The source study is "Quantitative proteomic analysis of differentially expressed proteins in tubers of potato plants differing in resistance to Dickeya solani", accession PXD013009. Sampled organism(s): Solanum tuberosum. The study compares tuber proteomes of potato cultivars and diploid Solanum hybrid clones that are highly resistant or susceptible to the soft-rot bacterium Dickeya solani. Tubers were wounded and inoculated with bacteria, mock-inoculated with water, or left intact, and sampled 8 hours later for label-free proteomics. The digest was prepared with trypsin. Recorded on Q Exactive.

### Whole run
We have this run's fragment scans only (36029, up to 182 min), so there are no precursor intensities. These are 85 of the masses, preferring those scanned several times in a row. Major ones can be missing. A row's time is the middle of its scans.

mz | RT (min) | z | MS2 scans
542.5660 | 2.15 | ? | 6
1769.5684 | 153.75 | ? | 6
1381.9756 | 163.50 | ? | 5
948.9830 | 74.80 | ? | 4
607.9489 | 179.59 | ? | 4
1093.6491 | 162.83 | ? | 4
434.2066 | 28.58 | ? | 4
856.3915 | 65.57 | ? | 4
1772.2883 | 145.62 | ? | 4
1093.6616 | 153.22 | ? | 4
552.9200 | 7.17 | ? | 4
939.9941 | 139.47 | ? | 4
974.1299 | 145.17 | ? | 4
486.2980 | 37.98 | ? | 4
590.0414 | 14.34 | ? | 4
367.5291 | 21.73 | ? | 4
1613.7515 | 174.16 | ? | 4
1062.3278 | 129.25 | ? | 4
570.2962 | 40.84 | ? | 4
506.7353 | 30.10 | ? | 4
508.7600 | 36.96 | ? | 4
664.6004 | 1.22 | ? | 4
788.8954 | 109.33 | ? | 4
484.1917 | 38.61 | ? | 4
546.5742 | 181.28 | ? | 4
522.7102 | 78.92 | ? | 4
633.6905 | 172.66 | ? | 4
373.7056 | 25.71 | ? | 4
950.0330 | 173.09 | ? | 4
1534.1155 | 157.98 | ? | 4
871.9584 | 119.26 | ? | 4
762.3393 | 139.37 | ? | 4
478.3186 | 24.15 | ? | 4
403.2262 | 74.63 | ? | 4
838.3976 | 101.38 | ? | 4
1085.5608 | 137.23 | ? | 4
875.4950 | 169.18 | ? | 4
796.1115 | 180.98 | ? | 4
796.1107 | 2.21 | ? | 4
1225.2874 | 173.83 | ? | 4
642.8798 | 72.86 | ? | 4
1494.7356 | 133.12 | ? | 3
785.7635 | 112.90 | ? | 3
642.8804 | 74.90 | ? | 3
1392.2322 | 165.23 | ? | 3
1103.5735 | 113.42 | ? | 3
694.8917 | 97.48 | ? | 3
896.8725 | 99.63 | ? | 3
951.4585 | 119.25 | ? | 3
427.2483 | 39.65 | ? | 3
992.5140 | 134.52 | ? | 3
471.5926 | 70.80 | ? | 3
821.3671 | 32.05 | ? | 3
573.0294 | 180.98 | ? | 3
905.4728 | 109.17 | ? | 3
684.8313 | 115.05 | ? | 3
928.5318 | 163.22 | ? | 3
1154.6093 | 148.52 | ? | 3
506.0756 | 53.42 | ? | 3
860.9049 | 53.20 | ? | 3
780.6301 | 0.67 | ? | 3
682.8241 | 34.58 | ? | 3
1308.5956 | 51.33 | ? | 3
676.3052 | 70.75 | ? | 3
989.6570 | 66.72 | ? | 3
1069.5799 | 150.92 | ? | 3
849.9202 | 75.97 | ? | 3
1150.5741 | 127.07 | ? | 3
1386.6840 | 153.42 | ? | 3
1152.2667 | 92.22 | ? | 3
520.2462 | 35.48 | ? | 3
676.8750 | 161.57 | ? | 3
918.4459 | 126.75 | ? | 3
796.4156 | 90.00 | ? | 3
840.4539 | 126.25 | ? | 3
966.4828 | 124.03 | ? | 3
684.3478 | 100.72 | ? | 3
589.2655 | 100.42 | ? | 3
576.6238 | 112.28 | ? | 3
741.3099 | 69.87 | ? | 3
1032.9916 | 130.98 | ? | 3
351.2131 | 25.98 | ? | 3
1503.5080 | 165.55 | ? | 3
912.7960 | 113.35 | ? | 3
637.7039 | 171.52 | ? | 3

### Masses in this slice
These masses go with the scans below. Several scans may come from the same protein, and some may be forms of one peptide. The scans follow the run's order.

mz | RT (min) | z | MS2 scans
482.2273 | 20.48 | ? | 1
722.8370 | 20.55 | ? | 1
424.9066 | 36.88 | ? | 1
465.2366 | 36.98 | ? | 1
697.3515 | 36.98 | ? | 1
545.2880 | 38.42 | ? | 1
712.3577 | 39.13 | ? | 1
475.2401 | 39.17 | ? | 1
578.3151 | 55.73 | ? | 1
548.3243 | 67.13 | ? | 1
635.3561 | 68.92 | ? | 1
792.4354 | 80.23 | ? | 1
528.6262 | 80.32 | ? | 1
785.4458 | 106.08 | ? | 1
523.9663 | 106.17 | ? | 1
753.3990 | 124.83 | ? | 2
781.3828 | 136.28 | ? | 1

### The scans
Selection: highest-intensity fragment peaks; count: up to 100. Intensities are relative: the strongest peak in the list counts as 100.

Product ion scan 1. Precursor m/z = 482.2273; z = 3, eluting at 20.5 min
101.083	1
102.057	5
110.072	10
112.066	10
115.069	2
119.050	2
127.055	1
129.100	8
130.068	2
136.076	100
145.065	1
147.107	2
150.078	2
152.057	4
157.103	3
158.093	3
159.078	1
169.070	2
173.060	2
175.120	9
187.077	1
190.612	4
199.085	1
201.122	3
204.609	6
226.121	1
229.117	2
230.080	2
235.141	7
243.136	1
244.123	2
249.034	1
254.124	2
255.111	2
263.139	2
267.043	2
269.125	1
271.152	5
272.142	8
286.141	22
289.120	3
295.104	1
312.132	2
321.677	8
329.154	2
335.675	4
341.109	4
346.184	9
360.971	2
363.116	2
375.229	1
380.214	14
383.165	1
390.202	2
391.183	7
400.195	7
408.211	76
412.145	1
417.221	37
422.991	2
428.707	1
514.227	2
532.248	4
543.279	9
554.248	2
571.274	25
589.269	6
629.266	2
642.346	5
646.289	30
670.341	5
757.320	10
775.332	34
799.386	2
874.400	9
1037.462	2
Identified fragments: y1 +R (175.12), y3 +GN (346.18), y4 +A (417.22), y5 +D (532.25), y6 +G (589.27), y7 +G (646.29), y8 +E (775.33), y9 +V (874.40), y10 +Y (1037.46), b2 +RN (271.15), b3 +H (408.21), b3^2+ (204.61), b4 +Y (571.27), b4^2+ (286.14), b5 +V (670.34), b5^2+ (335.68), b6 +E (799.39), b6^2+ (400.20), b7^2+ +G (428.71), y1-NH3 (158.09), y3-NH3 (329.15), y7-NH3 (629.27), y8-H2O (757.32), b2-NH3 (254.12), b3-H2O (390.20), b3-NH3 (391.18), b4-NH3 (554.25), a3 (380.21), a4 (543.28), a5 (642.35), VE-CO internal (201.12), VE internal (229.12), YV internal (263.14), immonium H (110.07), immonium Y (136.08)
Peptide call: RNHYVEGGDAGNR (confident)

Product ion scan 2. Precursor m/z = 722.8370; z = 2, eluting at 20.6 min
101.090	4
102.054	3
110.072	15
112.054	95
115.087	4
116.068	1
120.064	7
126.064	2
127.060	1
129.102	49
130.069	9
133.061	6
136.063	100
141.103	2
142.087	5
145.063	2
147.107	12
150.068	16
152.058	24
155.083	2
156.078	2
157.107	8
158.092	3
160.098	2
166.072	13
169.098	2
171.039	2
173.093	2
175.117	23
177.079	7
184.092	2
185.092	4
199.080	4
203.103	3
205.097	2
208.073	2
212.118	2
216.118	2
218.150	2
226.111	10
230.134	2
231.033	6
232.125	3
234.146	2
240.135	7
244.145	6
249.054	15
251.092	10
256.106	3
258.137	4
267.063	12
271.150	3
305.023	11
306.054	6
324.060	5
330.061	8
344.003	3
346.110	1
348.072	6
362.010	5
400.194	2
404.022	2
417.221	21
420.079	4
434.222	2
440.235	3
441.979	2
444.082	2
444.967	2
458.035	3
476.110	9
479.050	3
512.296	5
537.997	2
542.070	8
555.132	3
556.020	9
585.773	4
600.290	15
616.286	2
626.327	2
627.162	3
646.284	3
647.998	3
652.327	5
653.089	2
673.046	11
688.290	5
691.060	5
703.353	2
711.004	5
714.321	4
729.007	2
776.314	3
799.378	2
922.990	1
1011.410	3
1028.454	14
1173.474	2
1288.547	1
The same neutral mass as scan 1, at another charge and at about the same time. Recurring here: scan 1's b2, b6, b6^2+, y1, y4 and y7.
Identified fragments: y1 +R (175.12), y4 +AGN (417.22), y7 +GGD (646.28), y12 (1288.55), b2 +RN (271.15), b6 (799.38), b6^2+ (400.19), b9 +GGD (1028.45), y1-H2O (157.11), y1-NH3 (158.09), b5-H2O (652.33), b9-NH3 (1011.41), parent-NH3^2+ (714.32), immonium E (102.05), immonium H (110.07)
Peptide call: RNHYVEGGDAGNR (fairly confident)

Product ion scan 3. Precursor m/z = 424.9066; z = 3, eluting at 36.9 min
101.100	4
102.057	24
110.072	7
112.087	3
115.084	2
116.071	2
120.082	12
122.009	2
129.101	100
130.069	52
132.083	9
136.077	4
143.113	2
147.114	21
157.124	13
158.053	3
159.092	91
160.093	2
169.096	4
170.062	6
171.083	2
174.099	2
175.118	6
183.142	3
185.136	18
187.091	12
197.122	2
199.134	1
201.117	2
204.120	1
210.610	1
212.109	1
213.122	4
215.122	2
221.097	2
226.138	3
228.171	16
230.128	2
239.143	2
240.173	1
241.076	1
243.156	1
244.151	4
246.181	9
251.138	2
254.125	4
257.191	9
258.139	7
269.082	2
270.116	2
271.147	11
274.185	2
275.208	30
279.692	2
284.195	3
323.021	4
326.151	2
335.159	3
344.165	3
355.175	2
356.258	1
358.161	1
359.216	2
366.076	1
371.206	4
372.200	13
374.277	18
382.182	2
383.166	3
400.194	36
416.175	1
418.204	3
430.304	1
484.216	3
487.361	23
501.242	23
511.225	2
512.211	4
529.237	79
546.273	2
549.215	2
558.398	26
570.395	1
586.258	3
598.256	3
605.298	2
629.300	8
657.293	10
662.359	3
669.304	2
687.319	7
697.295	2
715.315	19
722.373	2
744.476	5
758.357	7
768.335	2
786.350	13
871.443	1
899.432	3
Identified fragments: y1 +K (147.11), y2 +K (275.21), y3 +V (374.28), y4 +L (487.36), y5 +A (558.40), y6 +W (744.48), b3 +RNE (400.19), b4 +E (529.24), b5 +W (715.32), b5^2+ (358.16), b6 +A (786.35), b7 +L (899.43), y1-H2O (129.10), b2-NH3 (254.13), b3-H2O (382.18), b3-NH3 (383.17), b4-H2O (511.23), b4-NH3 (512.21), b6-H2O (768.34), a2 (243.16), a3 (372.20), a4 (501.24), a5 (687.32), a6 (758.36), a7 (871.44), VK internal (228.17), ALV internal (284.20), WAL internal (371.21), immonium R-NH3 (112.09), immonium W (159.09)
Peptide call: RNEEWALVKK (confident)

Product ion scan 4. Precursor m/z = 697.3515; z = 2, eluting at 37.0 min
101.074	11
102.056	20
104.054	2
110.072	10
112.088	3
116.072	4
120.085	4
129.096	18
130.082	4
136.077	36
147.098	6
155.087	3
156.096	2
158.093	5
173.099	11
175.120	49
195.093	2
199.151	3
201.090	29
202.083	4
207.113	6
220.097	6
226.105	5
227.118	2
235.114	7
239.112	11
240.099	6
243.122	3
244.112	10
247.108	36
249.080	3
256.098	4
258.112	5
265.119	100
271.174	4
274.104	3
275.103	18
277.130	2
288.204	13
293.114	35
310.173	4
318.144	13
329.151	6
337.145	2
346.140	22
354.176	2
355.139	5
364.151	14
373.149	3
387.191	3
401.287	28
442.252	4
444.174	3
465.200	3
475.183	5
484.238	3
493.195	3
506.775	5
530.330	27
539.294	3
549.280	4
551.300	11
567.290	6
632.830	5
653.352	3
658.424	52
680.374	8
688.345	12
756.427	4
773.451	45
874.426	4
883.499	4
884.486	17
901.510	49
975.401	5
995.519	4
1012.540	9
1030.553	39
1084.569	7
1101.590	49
Identified fragments: y1 +R (175.12), y2 +I (288.20), y3 +L (401.29), y4 +E (530.33), y5 +K (658.42), y6 +D (773.45), y7 +Q (901.51), y8 +E (1030.55), y9 +A (1101.59), y9^2+ (551.30), y10^2+ +Y (632.83), b2 +EY (293.11), b3 +A (364.15), b4 +E (493.20), y1-NH3 (158.09), y2-NH3 (271.17), y6-NH3 (756.43), y7-H2O (883.50), y7-NH3 (884.49), y7-H2O^2+ (442.25), y8-H2O (1012.54), y8-H2O^2+ (506.78), y9-NH3 (1084.57), b2-H2O (275.10), b3-H2O (346.14), b4-H2O (475.18), b8-H2O (975.40), a1 (102.06), a2 (265.12), a4 (465.20), parent-H2O^2+ (688.35), AEQD internal (444.17), immonium R-NH3 (112.09), immonium Y (136.08)
Peptide call: EYAEQDKELIR (confident)

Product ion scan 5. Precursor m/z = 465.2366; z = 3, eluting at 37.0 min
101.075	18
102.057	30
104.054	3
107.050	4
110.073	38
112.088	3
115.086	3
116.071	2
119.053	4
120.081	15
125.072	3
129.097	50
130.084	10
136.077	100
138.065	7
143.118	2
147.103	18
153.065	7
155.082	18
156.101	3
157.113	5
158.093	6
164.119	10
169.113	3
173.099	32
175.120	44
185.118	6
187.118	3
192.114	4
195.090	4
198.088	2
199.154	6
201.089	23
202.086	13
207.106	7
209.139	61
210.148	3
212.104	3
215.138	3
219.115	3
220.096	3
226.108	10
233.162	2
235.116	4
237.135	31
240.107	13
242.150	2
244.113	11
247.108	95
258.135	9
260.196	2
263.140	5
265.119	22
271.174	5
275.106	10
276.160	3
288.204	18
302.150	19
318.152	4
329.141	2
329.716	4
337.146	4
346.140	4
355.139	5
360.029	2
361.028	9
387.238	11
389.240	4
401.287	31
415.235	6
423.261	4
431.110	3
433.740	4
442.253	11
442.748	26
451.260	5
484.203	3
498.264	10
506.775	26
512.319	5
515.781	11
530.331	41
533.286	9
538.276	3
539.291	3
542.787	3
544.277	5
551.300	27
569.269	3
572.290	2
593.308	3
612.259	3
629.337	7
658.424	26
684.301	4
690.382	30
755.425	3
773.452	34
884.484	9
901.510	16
The same neutral mass as scan 4, at another charge and at about the same time. The peaks in common include that scan's y1, y2, y3, y4, y5, y6, y7 and y9^2+.
Identified fragments: y1 +R (175.12), y2 +I (288.20), y3 +L (401.29), y4 +E (530.33), y5 +K (658.42), y5^2+ (329.72), y6 +D (773.45), y7 +Q (901.51), y7^2+ (451.26), y8^2+ +E (515.78), y9^2+ +A (551.30), y1-NH3 (158.09), y2-NH3 (271.17), y4-H2O (512.32), y7-NH3 (884.48), y7-H2O^2+ (442.25), y7-NH3^2+ (442.75), y8-H2O^2+ (506.78), y9-NH3^2+ (542.79), b2-H2O (275.11), b3-H2O (346.14), a1 (102.06), a2 (265.12), AE internal (201.09), immonium R-NH3 (112.09), immonium Y (136.08)
Peptide call: EYAEQDKELIR (confident)

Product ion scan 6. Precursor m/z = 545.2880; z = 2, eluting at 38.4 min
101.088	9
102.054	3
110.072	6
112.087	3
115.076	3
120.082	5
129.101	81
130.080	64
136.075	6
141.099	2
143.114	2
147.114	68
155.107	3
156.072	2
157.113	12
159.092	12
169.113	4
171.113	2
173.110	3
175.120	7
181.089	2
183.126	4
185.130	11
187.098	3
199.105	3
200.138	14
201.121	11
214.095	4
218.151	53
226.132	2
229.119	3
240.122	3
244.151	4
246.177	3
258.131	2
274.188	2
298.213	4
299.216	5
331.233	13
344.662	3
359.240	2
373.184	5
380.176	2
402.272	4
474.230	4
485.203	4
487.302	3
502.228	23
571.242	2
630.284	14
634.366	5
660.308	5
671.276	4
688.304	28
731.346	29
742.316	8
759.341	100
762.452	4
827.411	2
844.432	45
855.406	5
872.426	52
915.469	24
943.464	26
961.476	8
Identified fragments: y1 +K (147.11), y2 +A (218.15), y3 +L (331.23), y4 +A (402.27), b3 +RSE (373.18), b4 +E (502.23), b5 +W (688.30), b5^2+ (344.66), b6 +A (759.34), b6^2+ (380.18), b7 +L (872.43), b8 +A (943.46), y1-H2O (129.10), y2-H2O (200.14), y2-NH3 (201.12), y8-H2O (915.47), b2-H2O (226.13), b4-NH3 (485.20), b5-NH3 (671.28), b6-NH3 (742.32), b7-NH3 (855.41), a4 (474.23), a5 (660.31), a6 (731.35), a7 (844.43), AL internal (185.13), immonium E (102.05), immonium R-NH3 (112.09), immonium W (159.09)
Peptide call: RSEEWALAK (confident)

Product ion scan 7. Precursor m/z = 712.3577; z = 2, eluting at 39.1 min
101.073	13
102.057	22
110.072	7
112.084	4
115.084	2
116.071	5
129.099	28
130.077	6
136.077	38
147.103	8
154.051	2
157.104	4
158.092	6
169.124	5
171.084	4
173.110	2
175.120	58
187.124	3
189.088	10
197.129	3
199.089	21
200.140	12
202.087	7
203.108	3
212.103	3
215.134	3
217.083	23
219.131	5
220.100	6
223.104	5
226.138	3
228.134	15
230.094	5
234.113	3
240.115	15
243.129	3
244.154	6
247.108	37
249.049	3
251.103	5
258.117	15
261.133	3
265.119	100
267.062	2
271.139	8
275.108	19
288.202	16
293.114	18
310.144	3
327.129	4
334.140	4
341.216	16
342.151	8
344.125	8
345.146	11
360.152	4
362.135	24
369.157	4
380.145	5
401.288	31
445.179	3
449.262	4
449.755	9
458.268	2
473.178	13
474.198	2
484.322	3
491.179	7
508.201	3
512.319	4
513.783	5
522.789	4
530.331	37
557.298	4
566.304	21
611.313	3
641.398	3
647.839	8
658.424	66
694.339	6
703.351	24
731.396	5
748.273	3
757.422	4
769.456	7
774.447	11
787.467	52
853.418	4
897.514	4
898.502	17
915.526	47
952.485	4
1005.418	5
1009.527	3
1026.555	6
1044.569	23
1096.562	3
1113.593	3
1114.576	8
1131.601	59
Identified fragments: y1 +R (175.12), y2 +I (288.20), y3 +L (401.29), y4 +E (530.33), y5 +K (658.42), y6 +E (787.47), y7 +Q (915.53), y7^2+ (458.27), y8 +E (1044.57), y8^2+ (522.79), y9 +S (1131.60), y9^2+ (566.30), y10^2+ +Y (647.84), b2 +EY (293.11), b3 +S (380.15), y1-NH3 (158.09), y4-H2O (512.32), y5-NH3 (641.40), y6-H2O (769.46), y7-H2O (897.51), y7-NH3 (898.50), y7-H2O^2+ (449.26), y7-NH3^2+ (449.76), y8-H2O (1026.56), y8-H2O^2+ (513.78), y9-H2O (1113.59), y9-NH3 (1114.58), y9-H2O^2+ (557.30), b3-H2O (362.14), b4-H2O (491.18), b6-H2O (748.27), b8-H2O (1005.42), a1 (102.06), a2 (265.12), parent-H2O^2+ (703.35), SE-CO internal (189.09), SE internal (217.08), YS internal (251.10), YSEQ internal (508.20), immonium Y (136.08)
Peptide call: EYSEQEKELIR (confident)

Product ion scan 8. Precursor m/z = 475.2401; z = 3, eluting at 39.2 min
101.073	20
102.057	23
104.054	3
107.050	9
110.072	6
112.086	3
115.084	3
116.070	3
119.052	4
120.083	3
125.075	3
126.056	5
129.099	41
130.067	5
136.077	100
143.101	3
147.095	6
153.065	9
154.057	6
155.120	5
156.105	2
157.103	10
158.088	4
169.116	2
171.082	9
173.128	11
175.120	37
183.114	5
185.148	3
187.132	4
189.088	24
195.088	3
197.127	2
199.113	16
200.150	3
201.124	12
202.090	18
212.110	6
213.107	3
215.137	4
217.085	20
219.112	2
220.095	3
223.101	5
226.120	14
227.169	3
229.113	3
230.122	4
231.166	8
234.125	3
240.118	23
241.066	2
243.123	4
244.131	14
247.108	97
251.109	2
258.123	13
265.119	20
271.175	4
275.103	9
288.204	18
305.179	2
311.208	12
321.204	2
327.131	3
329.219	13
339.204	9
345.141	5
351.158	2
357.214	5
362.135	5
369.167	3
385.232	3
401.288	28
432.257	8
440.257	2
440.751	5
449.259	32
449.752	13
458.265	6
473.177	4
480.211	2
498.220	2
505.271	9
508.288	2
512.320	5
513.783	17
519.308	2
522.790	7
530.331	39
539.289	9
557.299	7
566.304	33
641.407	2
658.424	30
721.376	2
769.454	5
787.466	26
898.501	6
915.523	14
Same neutral mass as scan 7, in a different charge state and at about the same time. The peaks in common include scan 7's y3, y4, y5, y6, y7, y7^2+, y8^2+ and y9^2+.
Identified fragments: y1 +R (175.12), y2 +I (288.20), y3 +L (401.29), y4 +E (530.33), y5 +K (658.42), y6 +E (787.47), y7 +Q (915.52), y7^2+ (458.27), y8^2+ +E (522.79), y9^2+ +S (566.30), y2-NH3 (271.18), y4-H2O (512.32), y5-NH3 (641.41), y5-NH3^2+ (321.20), y6-H2O (769.45), y6-H2O^2+ (385.23), y7-NH3 (898.50), y7-H2O^2+ (449.26), y7-NH3^2+ (449.75), y8-H2O^2+ (513.78), y9-H2O^2+ (557.30), b2-H2O (275.10), b3-H2O (362.14), a2 (265.12), SEQ-H2O internal (327.13), SEQ internal (345.14), immonium R-NH3 (112.09), immonium Y (136.08)
Peptide call: EYSEQEKELIR (confident)

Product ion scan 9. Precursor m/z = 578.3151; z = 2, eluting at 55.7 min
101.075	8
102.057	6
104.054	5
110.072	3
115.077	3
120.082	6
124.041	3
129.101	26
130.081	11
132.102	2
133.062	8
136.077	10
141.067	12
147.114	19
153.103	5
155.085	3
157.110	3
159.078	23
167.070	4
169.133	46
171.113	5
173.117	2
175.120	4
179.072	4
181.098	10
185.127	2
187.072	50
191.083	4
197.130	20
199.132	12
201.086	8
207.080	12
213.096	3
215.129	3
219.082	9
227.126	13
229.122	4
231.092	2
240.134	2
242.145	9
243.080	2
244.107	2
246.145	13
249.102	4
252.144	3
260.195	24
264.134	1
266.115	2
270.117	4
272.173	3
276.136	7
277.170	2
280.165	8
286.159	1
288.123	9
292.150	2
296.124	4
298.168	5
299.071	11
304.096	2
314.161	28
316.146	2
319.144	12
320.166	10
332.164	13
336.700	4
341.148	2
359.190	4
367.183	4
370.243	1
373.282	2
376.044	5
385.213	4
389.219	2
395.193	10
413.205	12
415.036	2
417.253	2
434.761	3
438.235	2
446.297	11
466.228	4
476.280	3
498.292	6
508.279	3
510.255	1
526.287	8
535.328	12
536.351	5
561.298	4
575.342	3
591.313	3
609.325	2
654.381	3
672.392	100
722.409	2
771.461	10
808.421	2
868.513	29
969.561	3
Identified fragments: y1 +K (147.11), y2 +L (260.20), y4 +SV (446.30), y5 +E (575.34), y6 +P (672.39), y6^2+ (336.70), y7 +V (771.46), y8 +P (868.51), y8^2+ (434.76), y9 +T (969.56), b2 +GE (187.07), b3 +T (288.12), y1-H2O (129.10), y6-H2O (654.38), y9-H2O^2+ (476.28), b5-H2O (466.23), a2 (159.08), VPES internal (413.21), PVPES internal (510.26), PESVL internal (526.29), PVPESV internal (609.33), immonium E (102.06)
Peptide call: GETPVPESVLK (confident)

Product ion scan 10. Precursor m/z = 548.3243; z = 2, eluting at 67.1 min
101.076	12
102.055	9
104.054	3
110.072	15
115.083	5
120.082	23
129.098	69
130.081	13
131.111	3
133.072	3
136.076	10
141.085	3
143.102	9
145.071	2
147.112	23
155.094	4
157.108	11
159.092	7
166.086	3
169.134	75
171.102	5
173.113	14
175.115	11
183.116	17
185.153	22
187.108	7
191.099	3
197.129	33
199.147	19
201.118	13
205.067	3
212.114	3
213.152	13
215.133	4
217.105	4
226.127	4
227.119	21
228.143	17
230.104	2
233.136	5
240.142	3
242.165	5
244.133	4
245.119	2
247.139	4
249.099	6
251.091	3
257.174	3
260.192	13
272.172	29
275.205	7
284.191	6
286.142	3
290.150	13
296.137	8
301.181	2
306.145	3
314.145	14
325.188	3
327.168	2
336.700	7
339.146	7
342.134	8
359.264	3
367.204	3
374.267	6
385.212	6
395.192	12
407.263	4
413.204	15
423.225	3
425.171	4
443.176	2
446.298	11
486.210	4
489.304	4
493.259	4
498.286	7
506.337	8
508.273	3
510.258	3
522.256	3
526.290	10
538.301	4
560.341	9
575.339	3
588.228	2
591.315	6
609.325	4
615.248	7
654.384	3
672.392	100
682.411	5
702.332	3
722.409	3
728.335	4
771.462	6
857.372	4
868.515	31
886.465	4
Identified fragments: y1 +K (147.11), y3 +VL (359.26), y4 +S (446.30), y5 +E (575.34), y6 +P (672.39), y6^2+ (336.70), y7 +V (771.46), y8 +P (868.52), b4 (325.19), y6-H2O (654.38), VPES internal (413.20), PVPE internal (423.23), PVPES internal (510.26), PESVL internal (526.29), PVPESV internal (609.33), immonium E (102.06)
Peptide call: GAVPVPESVLK (confident)

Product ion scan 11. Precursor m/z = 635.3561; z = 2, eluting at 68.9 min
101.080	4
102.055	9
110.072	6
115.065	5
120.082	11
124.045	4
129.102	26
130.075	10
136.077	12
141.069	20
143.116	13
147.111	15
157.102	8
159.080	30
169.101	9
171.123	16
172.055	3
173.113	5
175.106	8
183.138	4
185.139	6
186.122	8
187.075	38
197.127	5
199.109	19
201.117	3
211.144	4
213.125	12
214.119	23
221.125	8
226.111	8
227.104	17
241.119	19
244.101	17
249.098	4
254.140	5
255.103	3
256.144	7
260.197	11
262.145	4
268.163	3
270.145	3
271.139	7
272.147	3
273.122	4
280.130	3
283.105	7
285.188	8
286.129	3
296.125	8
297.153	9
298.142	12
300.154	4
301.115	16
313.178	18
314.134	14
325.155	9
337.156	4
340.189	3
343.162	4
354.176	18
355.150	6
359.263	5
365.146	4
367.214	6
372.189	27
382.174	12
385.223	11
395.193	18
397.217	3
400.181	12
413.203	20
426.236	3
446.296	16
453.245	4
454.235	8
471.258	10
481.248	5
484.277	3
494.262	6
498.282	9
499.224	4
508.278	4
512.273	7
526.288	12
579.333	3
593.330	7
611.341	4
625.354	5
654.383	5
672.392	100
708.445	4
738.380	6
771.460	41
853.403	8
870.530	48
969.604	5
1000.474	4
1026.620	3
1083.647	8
Identified fragments: y1 +K (147.11), y2 +L (260.20), y3 +V (359.26), y4 +S (446.30), y6 +PE (672.39), y7 +V (771.46), y8 +V (870.53), y9 +V (969.60), y10 +G (1026.62), y11 +G (1083.65), b2 +GE (187.08), b4 +GG (301.12), b5 +V (400.18), y1-H2O (129.10), y6-H2O (654.38), b4-H2O (283.11), b5-H2O (382.17), b6-H2O (481.25), a2 (159.08), a5 (372.19), GGV internal (214.12), PES-H2O internal (296.13), PES internal (314.13), EGGV internal (343.16), VPES internal (413.20), PESVL internal (526.29), immonium E (102.06)
Peptide call: GEGGVVVPESVLK (confident)

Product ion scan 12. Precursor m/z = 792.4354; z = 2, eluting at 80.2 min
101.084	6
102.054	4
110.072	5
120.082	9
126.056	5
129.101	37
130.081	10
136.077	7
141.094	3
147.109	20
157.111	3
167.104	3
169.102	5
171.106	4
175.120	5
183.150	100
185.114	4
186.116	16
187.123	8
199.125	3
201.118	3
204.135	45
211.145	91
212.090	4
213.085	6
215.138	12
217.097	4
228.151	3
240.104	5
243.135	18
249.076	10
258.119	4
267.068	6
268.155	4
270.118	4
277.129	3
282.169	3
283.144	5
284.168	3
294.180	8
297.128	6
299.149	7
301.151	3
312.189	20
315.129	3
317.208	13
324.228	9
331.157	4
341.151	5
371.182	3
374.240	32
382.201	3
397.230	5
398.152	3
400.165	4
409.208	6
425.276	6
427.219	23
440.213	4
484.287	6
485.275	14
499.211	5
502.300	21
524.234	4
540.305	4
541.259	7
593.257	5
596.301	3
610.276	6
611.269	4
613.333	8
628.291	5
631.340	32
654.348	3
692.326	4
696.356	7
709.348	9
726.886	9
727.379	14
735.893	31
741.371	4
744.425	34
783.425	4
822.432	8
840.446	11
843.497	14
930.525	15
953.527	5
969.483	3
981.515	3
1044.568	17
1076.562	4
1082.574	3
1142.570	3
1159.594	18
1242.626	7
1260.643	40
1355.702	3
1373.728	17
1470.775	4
Identified fragments: y2 +GK (204.14), y4 +GL (374.24), y5 +Q (502.30), y6 +E (631.34), y7 +I (744.43), y8 +V (843.50), y9 +S (930.53), y10 +N (1044.57), y11 +D (1159.59), y12 +T (1260.64), y13 +L (1373.73), y14 +P (1470.78), y14^2+ (735.89), b2 +IP (211.15), b3 +L (324.23), b4 +T (425.28), b5 +D (540.31), b6 +N (654.35), b7 +S (741.37), b8 +V (840.45), b9 +I (953.53), b10 +E (1082.57), y1-H2O (129.10), y5-NH3 (485.28), y6-H2O (613.33), y11-NH3 (1142.57), y12-H2O (1242.63), y14-H2O^2+ (726.89), y14-NH3^2+ (727.38), b8-H2O (822.43), a2 (183.15), parent-H2O^2+ (783.43), LT internal (215.14), IE internal (243.14), NSV internal (301.15), EQG internal (315.13), PLTD internal (427.22), PLTDN internal (541.26), PLTDNS internal (628.29), immonium E (102.05)
Peptide call: IPLTDNSVIEQGLGK (confident)

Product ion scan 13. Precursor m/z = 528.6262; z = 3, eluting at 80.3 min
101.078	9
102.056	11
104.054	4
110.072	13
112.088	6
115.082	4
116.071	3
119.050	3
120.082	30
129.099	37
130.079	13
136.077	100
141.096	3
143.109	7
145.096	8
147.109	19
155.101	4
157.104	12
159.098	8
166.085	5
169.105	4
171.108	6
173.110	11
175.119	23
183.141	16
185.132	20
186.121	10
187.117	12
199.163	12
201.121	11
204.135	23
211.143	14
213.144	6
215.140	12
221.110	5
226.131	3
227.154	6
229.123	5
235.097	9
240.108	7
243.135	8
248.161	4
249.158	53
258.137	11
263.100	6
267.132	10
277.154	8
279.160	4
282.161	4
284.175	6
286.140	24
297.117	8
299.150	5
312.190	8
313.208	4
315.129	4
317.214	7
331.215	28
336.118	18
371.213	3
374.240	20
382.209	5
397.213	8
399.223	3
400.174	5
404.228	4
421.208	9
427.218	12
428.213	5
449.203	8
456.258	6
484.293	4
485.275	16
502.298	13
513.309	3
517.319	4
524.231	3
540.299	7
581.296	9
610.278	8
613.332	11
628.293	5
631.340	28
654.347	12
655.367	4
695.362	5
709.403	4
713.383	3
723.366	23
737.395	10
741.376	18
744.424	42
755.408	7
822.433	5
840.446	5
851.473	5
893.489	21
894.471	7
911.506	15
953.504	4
The same neutral mass as scan 12, at another charge and at about the same time. The peaks in common include scan 12's b6, b7, b8, y2, y4, y5, y6 and y7.
Identified fragments: y2 +GK (204.14), y3 +L (317.21), y4 +G (374.24), y5 +Q (502.30), y6 +E (631.34), y7 +I (744.42), b2 +IP (211.14), b5 +LTD (540.30), b6 +N (654.35), b7 +S (741.38), b8 +V (840.45), y5-NH3 (485.28), y5-NH3^2+ (243.14), y6-H2O (613.33), b7-H2O (723.37), b8-H2O (822.43), a7 (713.38), EQG-H2O internal (297.12), PLT internal (312.19), EQG internal (315.13), PLTD internal (427.22), IEQG internal (428.21), PLTDNS internal (628.29), immonium E (102.06)
Peptide call: IPLTDNSVIEQGLGK (confident)

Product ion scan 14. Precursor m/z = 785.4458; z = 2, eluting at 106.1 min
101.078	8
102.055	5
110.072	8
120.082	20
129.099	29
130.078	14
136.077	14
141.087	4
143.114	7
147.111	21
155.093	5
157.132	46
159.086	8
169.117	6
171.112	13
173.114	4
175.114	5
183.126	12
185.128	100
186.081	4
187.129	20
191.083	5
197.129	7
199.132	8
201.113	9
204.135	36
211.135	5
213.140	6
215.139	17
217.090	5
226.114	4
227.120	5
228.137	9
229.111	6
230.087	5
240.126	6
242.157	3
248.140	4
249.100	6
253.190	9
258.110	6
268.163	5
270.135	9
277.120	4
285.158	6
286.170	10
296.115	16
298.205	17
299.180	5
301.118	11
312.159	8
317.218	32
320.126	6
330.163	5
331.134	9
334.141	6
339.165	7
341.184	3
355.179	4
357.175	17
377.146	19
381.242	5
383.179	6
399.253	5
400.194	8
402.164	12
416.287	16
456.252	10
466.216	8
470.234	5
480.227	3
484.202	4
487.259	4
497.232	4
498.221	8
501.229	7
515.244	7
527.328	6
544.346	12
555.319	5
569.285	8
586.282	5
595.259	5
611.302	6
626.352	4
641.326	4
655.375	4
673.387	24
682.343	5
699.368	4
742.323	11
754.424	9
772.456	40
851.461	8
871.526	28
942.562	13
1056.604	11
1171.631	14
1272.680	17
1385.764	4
Identified fragments: y1 +K (147.11), y2 +G (204.14), y3 +L (317.22), y4 +V (416.29), y5 +Q (544.35), y6 +E (673.39), y7 +V (772.46), y8 +V (871.53), y9 +A (942.56), y10 +N (1056.60), y11 +D (1171.63), y12 +T (1272.68), y13 +L (1385.76), b2 +IA (185.13), b7 (699.37), y6-H2O (655.38), b6-NH3 (611.30), b7-NH3 (682.34), a2 (157.13), AV internal (171.11), LT-H2O internal (197.13), LT internal (215.14), EQ internal (258.11), LTD internal (330.16), VEQ-H2O internal (339.17), VEQ internal (357.18), TDNA internal (402.16), immonium E (102.06)
Peptide call: IALTDNAVVEQVLGK (confident)

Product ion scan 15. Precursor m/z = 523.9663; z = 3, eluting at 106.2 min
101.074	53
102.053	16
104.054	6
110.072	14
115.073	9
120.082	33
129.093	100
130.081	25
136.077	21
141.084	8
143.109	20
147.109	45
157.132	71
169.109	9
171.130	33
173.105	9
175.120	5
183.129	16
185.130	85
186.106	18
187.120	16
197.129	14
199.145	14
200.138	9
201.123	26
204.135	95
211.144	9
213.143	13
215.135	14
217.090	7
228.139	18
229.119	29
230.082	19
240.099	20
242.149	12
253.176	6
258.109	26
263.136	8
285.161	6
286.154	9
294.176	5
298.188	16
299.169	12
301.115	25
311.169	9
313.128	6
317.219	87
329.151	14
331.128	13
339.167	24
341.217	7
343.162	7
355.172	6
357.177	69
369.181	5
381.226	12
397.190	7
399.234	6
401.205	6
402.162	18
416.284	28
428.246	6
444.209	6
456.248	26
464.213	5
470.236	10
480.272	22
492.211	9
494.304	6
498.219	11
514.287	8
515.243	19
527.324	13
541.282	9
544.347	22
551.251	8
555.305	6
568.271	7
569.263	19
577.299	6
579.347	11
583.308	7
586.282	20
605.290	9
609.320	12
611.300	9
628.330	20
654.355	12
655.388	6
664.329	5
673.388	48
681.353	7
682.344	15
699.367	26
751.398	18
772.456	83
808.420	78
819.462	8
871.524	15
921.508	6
The same neutral mass as scan 14, in a different charge state and at about the same time. Shared peaks include that scan's b7, y2, y3, y4, y5, y6, y7 and y8.
Identified fragments: y2 +GK (204.14), y3 +L (317.22), y4 +V (416.28), y5 +Q (544.35), y6 +E (673.39), y7 +V (772.46), y8 +V (871.52), b2 +IA (185.13), b5 +LTD (514.29), b6 +N (628.33), b7 +A (699.37), y5-NH3 (527.32), b6-NH3 (611.30), b7-H2O (681.35), b7-NH3 (682.34), a2 (157.13), DNA internal (301.12), VEQ-H2O internal (339.17), QVL internal (341.22), VEQ internal (357.18), ALTD internal (401.21), TDNA internal (402.16), LTDN internal (444.21), VVEQ internal (456.25)
Peptide call: IALTDNAVVEQVLGK (confident)

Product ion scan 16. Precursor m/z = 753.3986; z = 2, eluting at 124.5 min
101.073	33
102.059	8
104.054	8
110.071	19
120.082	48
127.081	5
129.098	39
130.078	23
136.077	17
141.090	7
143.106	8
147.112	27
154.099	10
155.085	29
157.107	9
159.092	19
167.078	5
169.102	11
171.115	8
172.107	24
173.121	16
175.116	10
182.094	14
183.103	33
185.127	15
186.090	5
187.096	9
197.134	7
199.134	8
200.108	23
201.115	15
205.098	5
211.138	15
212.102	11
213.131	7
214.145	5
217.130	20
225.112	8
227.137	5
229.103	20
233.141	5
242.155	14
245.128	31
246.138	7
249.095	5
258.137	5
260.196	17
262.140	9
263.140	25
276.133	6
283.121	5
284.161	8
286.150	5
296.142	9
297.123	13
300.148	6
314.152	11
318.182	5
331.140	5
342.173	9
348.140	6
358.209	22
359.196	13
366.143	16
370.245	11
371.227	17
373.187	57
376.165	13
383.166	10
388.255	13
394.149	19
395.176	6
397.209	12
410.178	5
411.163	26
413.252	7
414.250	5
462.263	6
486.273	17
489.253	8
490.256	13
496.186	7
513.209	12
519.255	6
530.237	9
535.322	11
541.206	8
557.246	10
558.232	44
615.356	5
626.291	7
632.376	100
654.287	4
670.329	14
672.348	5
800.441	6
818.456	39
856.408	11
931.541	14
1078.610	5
Identified fragments: y1 +K (147.11), y2 +L (260.20), y3 +Q (388.26), y4 +F (535.32), y5 +P (632.38), y6 +W (818.46), y7 +L (931.54), y8 +F (1078.61), y3-H2O (370.25), y3-NH3 (371.23), y5-NH3 (615.36), b2-H2O (182.09), b3-NH3 (297.12), b4-H2O (410.18), b4-NH3 (411.16), b5-H2O (557.25), b5-NH3 (558.23), b6-H2O (670.33), b7-H2O (856.41), a2 (172.11), a3 (286.15), PFQ internal (373.19), NNF internal (376.17), PFQL internal (486.27), immonium F (120.08), immonium W (159.09)
Peptide call: QANNFLWPFQLK (confident)

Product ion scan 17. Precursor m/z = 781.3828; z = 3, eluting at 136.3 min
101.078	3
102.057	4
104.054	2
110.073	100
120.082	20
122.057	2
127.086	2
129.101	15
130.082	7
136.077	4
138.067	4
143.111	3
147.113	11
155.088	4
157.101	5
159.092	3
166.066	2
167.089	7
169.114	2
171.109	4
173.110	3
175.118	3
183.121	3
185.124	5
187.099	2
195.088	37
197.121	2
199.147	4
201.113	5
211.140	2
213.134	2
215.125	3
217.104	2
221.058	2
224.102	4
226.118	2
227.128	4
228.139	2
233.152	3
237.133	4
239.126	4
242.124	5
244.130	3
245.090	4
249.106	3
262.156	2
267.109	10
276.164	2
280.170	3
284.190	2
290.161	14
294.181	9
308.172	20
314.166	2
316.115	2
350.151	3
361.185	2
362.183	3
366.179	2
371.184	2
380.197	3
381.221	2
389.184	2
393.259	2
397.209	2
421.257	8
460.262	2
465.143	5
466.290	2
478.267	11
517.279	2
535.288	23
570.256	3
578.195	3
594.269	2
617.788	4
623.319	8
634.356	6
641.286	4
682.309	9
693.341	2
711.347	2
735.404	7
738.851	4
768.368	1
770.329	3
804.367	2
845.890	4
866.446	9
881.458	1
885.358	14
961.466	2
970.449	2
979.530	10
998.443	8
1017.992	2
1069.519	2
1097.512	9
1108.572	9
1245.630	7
Identified fragments: y1 +K (147.11), y2 +F (294.18), y4 +PS (478.27), y5 +G (535.29), y6 +V (634.36), y7 +T (735.40), y8 +M (866.45), y9 +I (979.53), y10 +E (1108.57), y11 +H (1245.63), y11^2+ (623.32), y18^2+ (1017.99), b2 +HG (195.09), b3 +I (308.17), b4 +I (421.26), b5 +C[Methylthio] (570.26), b6 +A (641.29), b7 +E (770.33), b8 +D (885.36), b9 +L (998.44), b10 +V (1097.51), b11^2+ +H (617.79), b12^2+ +E (682.31), b13^2+ +I (738.85), b14^2+ +M (804.37), y1-H2O (129.10), y5-H2O (517.28), b3-H2O (290.16), b15-H2O^2+ (845.89), a4 (393.26), a9 (970.45), a10 (1069.52), VH internal (237.13), HE internal (267.11), AED internal (316.12), VHE internal (366.18), MTVG internal (389.18), immonium M (104.05), immonium H (110.07), immonium F (120.08)
Peptide call: HGIIC[Methylthio]AEDLVHEIMTVGPSFK (confident)

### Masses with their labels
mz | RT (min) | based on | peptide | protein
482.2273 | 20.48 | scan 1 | RNHYVEGGDAGNR | 60S ribosomal protein L7 (A0ABQ7VW27)
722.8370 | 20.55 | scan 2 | RNHYVEGGDAGNR | 60S ribosomal protein L7 (A0ABQ7VW27)
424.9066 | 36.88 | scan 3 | RNEEWALVKK | a variant or close relative of 60S ribosomal protein L7 (A0ABQ7VW27)
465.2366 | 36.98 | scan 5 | EYAEQDKELIR | 60S ribosomal protein L7 (A0ABQ7VW27)
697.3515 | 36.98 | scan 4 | EYAEQDKELIR | 60S ribosomal protein L7 (A0ABQ7VW27)
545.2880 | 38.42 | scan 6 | RSEEWALAK | 60S ribosomal protein L7 (A0ABQ7VW27)
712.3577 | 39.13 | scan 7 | EYSEQEKELIR | a variant or close relative of 60S ribosomal protein L7 (A0ABQ7VW27)
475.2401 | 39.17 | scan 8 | EYSEQEKELIR | a variant or close relative of 60S ribosomal protein L7 (A0ABQ7VW27)
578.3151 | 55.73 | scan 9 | GETPVPESVLK | 60S ribosomal protein L7 (A0ABQ7VW27)
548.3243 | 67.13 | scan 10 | GAVPVPESVLK | a variant or close relative of 60S ribosomal protein L7 (A0ABQ7VW27)
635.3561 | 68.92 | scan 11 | GEGGVVVPESVLK | a variant or close relative of 60S ribosomal protein L7 (A0ABQ7VW27)
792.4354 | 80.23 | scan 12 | IPLTDNSVIEQGLGK | 60S ribosomal protein L7 (A0ABQ7VW27)
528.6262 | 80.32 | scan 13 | IPLTDNSVIEQGLGK | 60S ribosomal protein L7 (A0ABQ7VW27)
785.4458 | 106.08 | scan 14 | IALTDNAVVEQVLGK | a variant or close relative of 60S ribosomal protein L7 (A0ABQ7VW27)
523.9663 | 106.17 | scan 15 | IALTDNAVVEQVLGK | a variant or close relative of 60S ribosomal protein L7 (A0ABQ7VW27)
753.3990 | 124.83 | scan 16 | QANNFLWPFQLK | 60S ribosomal protein L7 (A0ABQ7VW27)
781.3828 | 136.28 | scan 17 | HGIIC[Methylthio]AEDLVHEIMTVGPSFK | 60S ribosomal protein L7 (A0ABQ7VW27)

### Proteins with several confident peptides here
- Scans 1, 2, 3, 4, 5, 6, 7, 8, 9, 10, 11, 12, 13, 14, 15, 16 and 17: 12 peptides of 60S ribosomal protein L7 (KY290_009825, A0ABQ7VW27) or of its close relatives.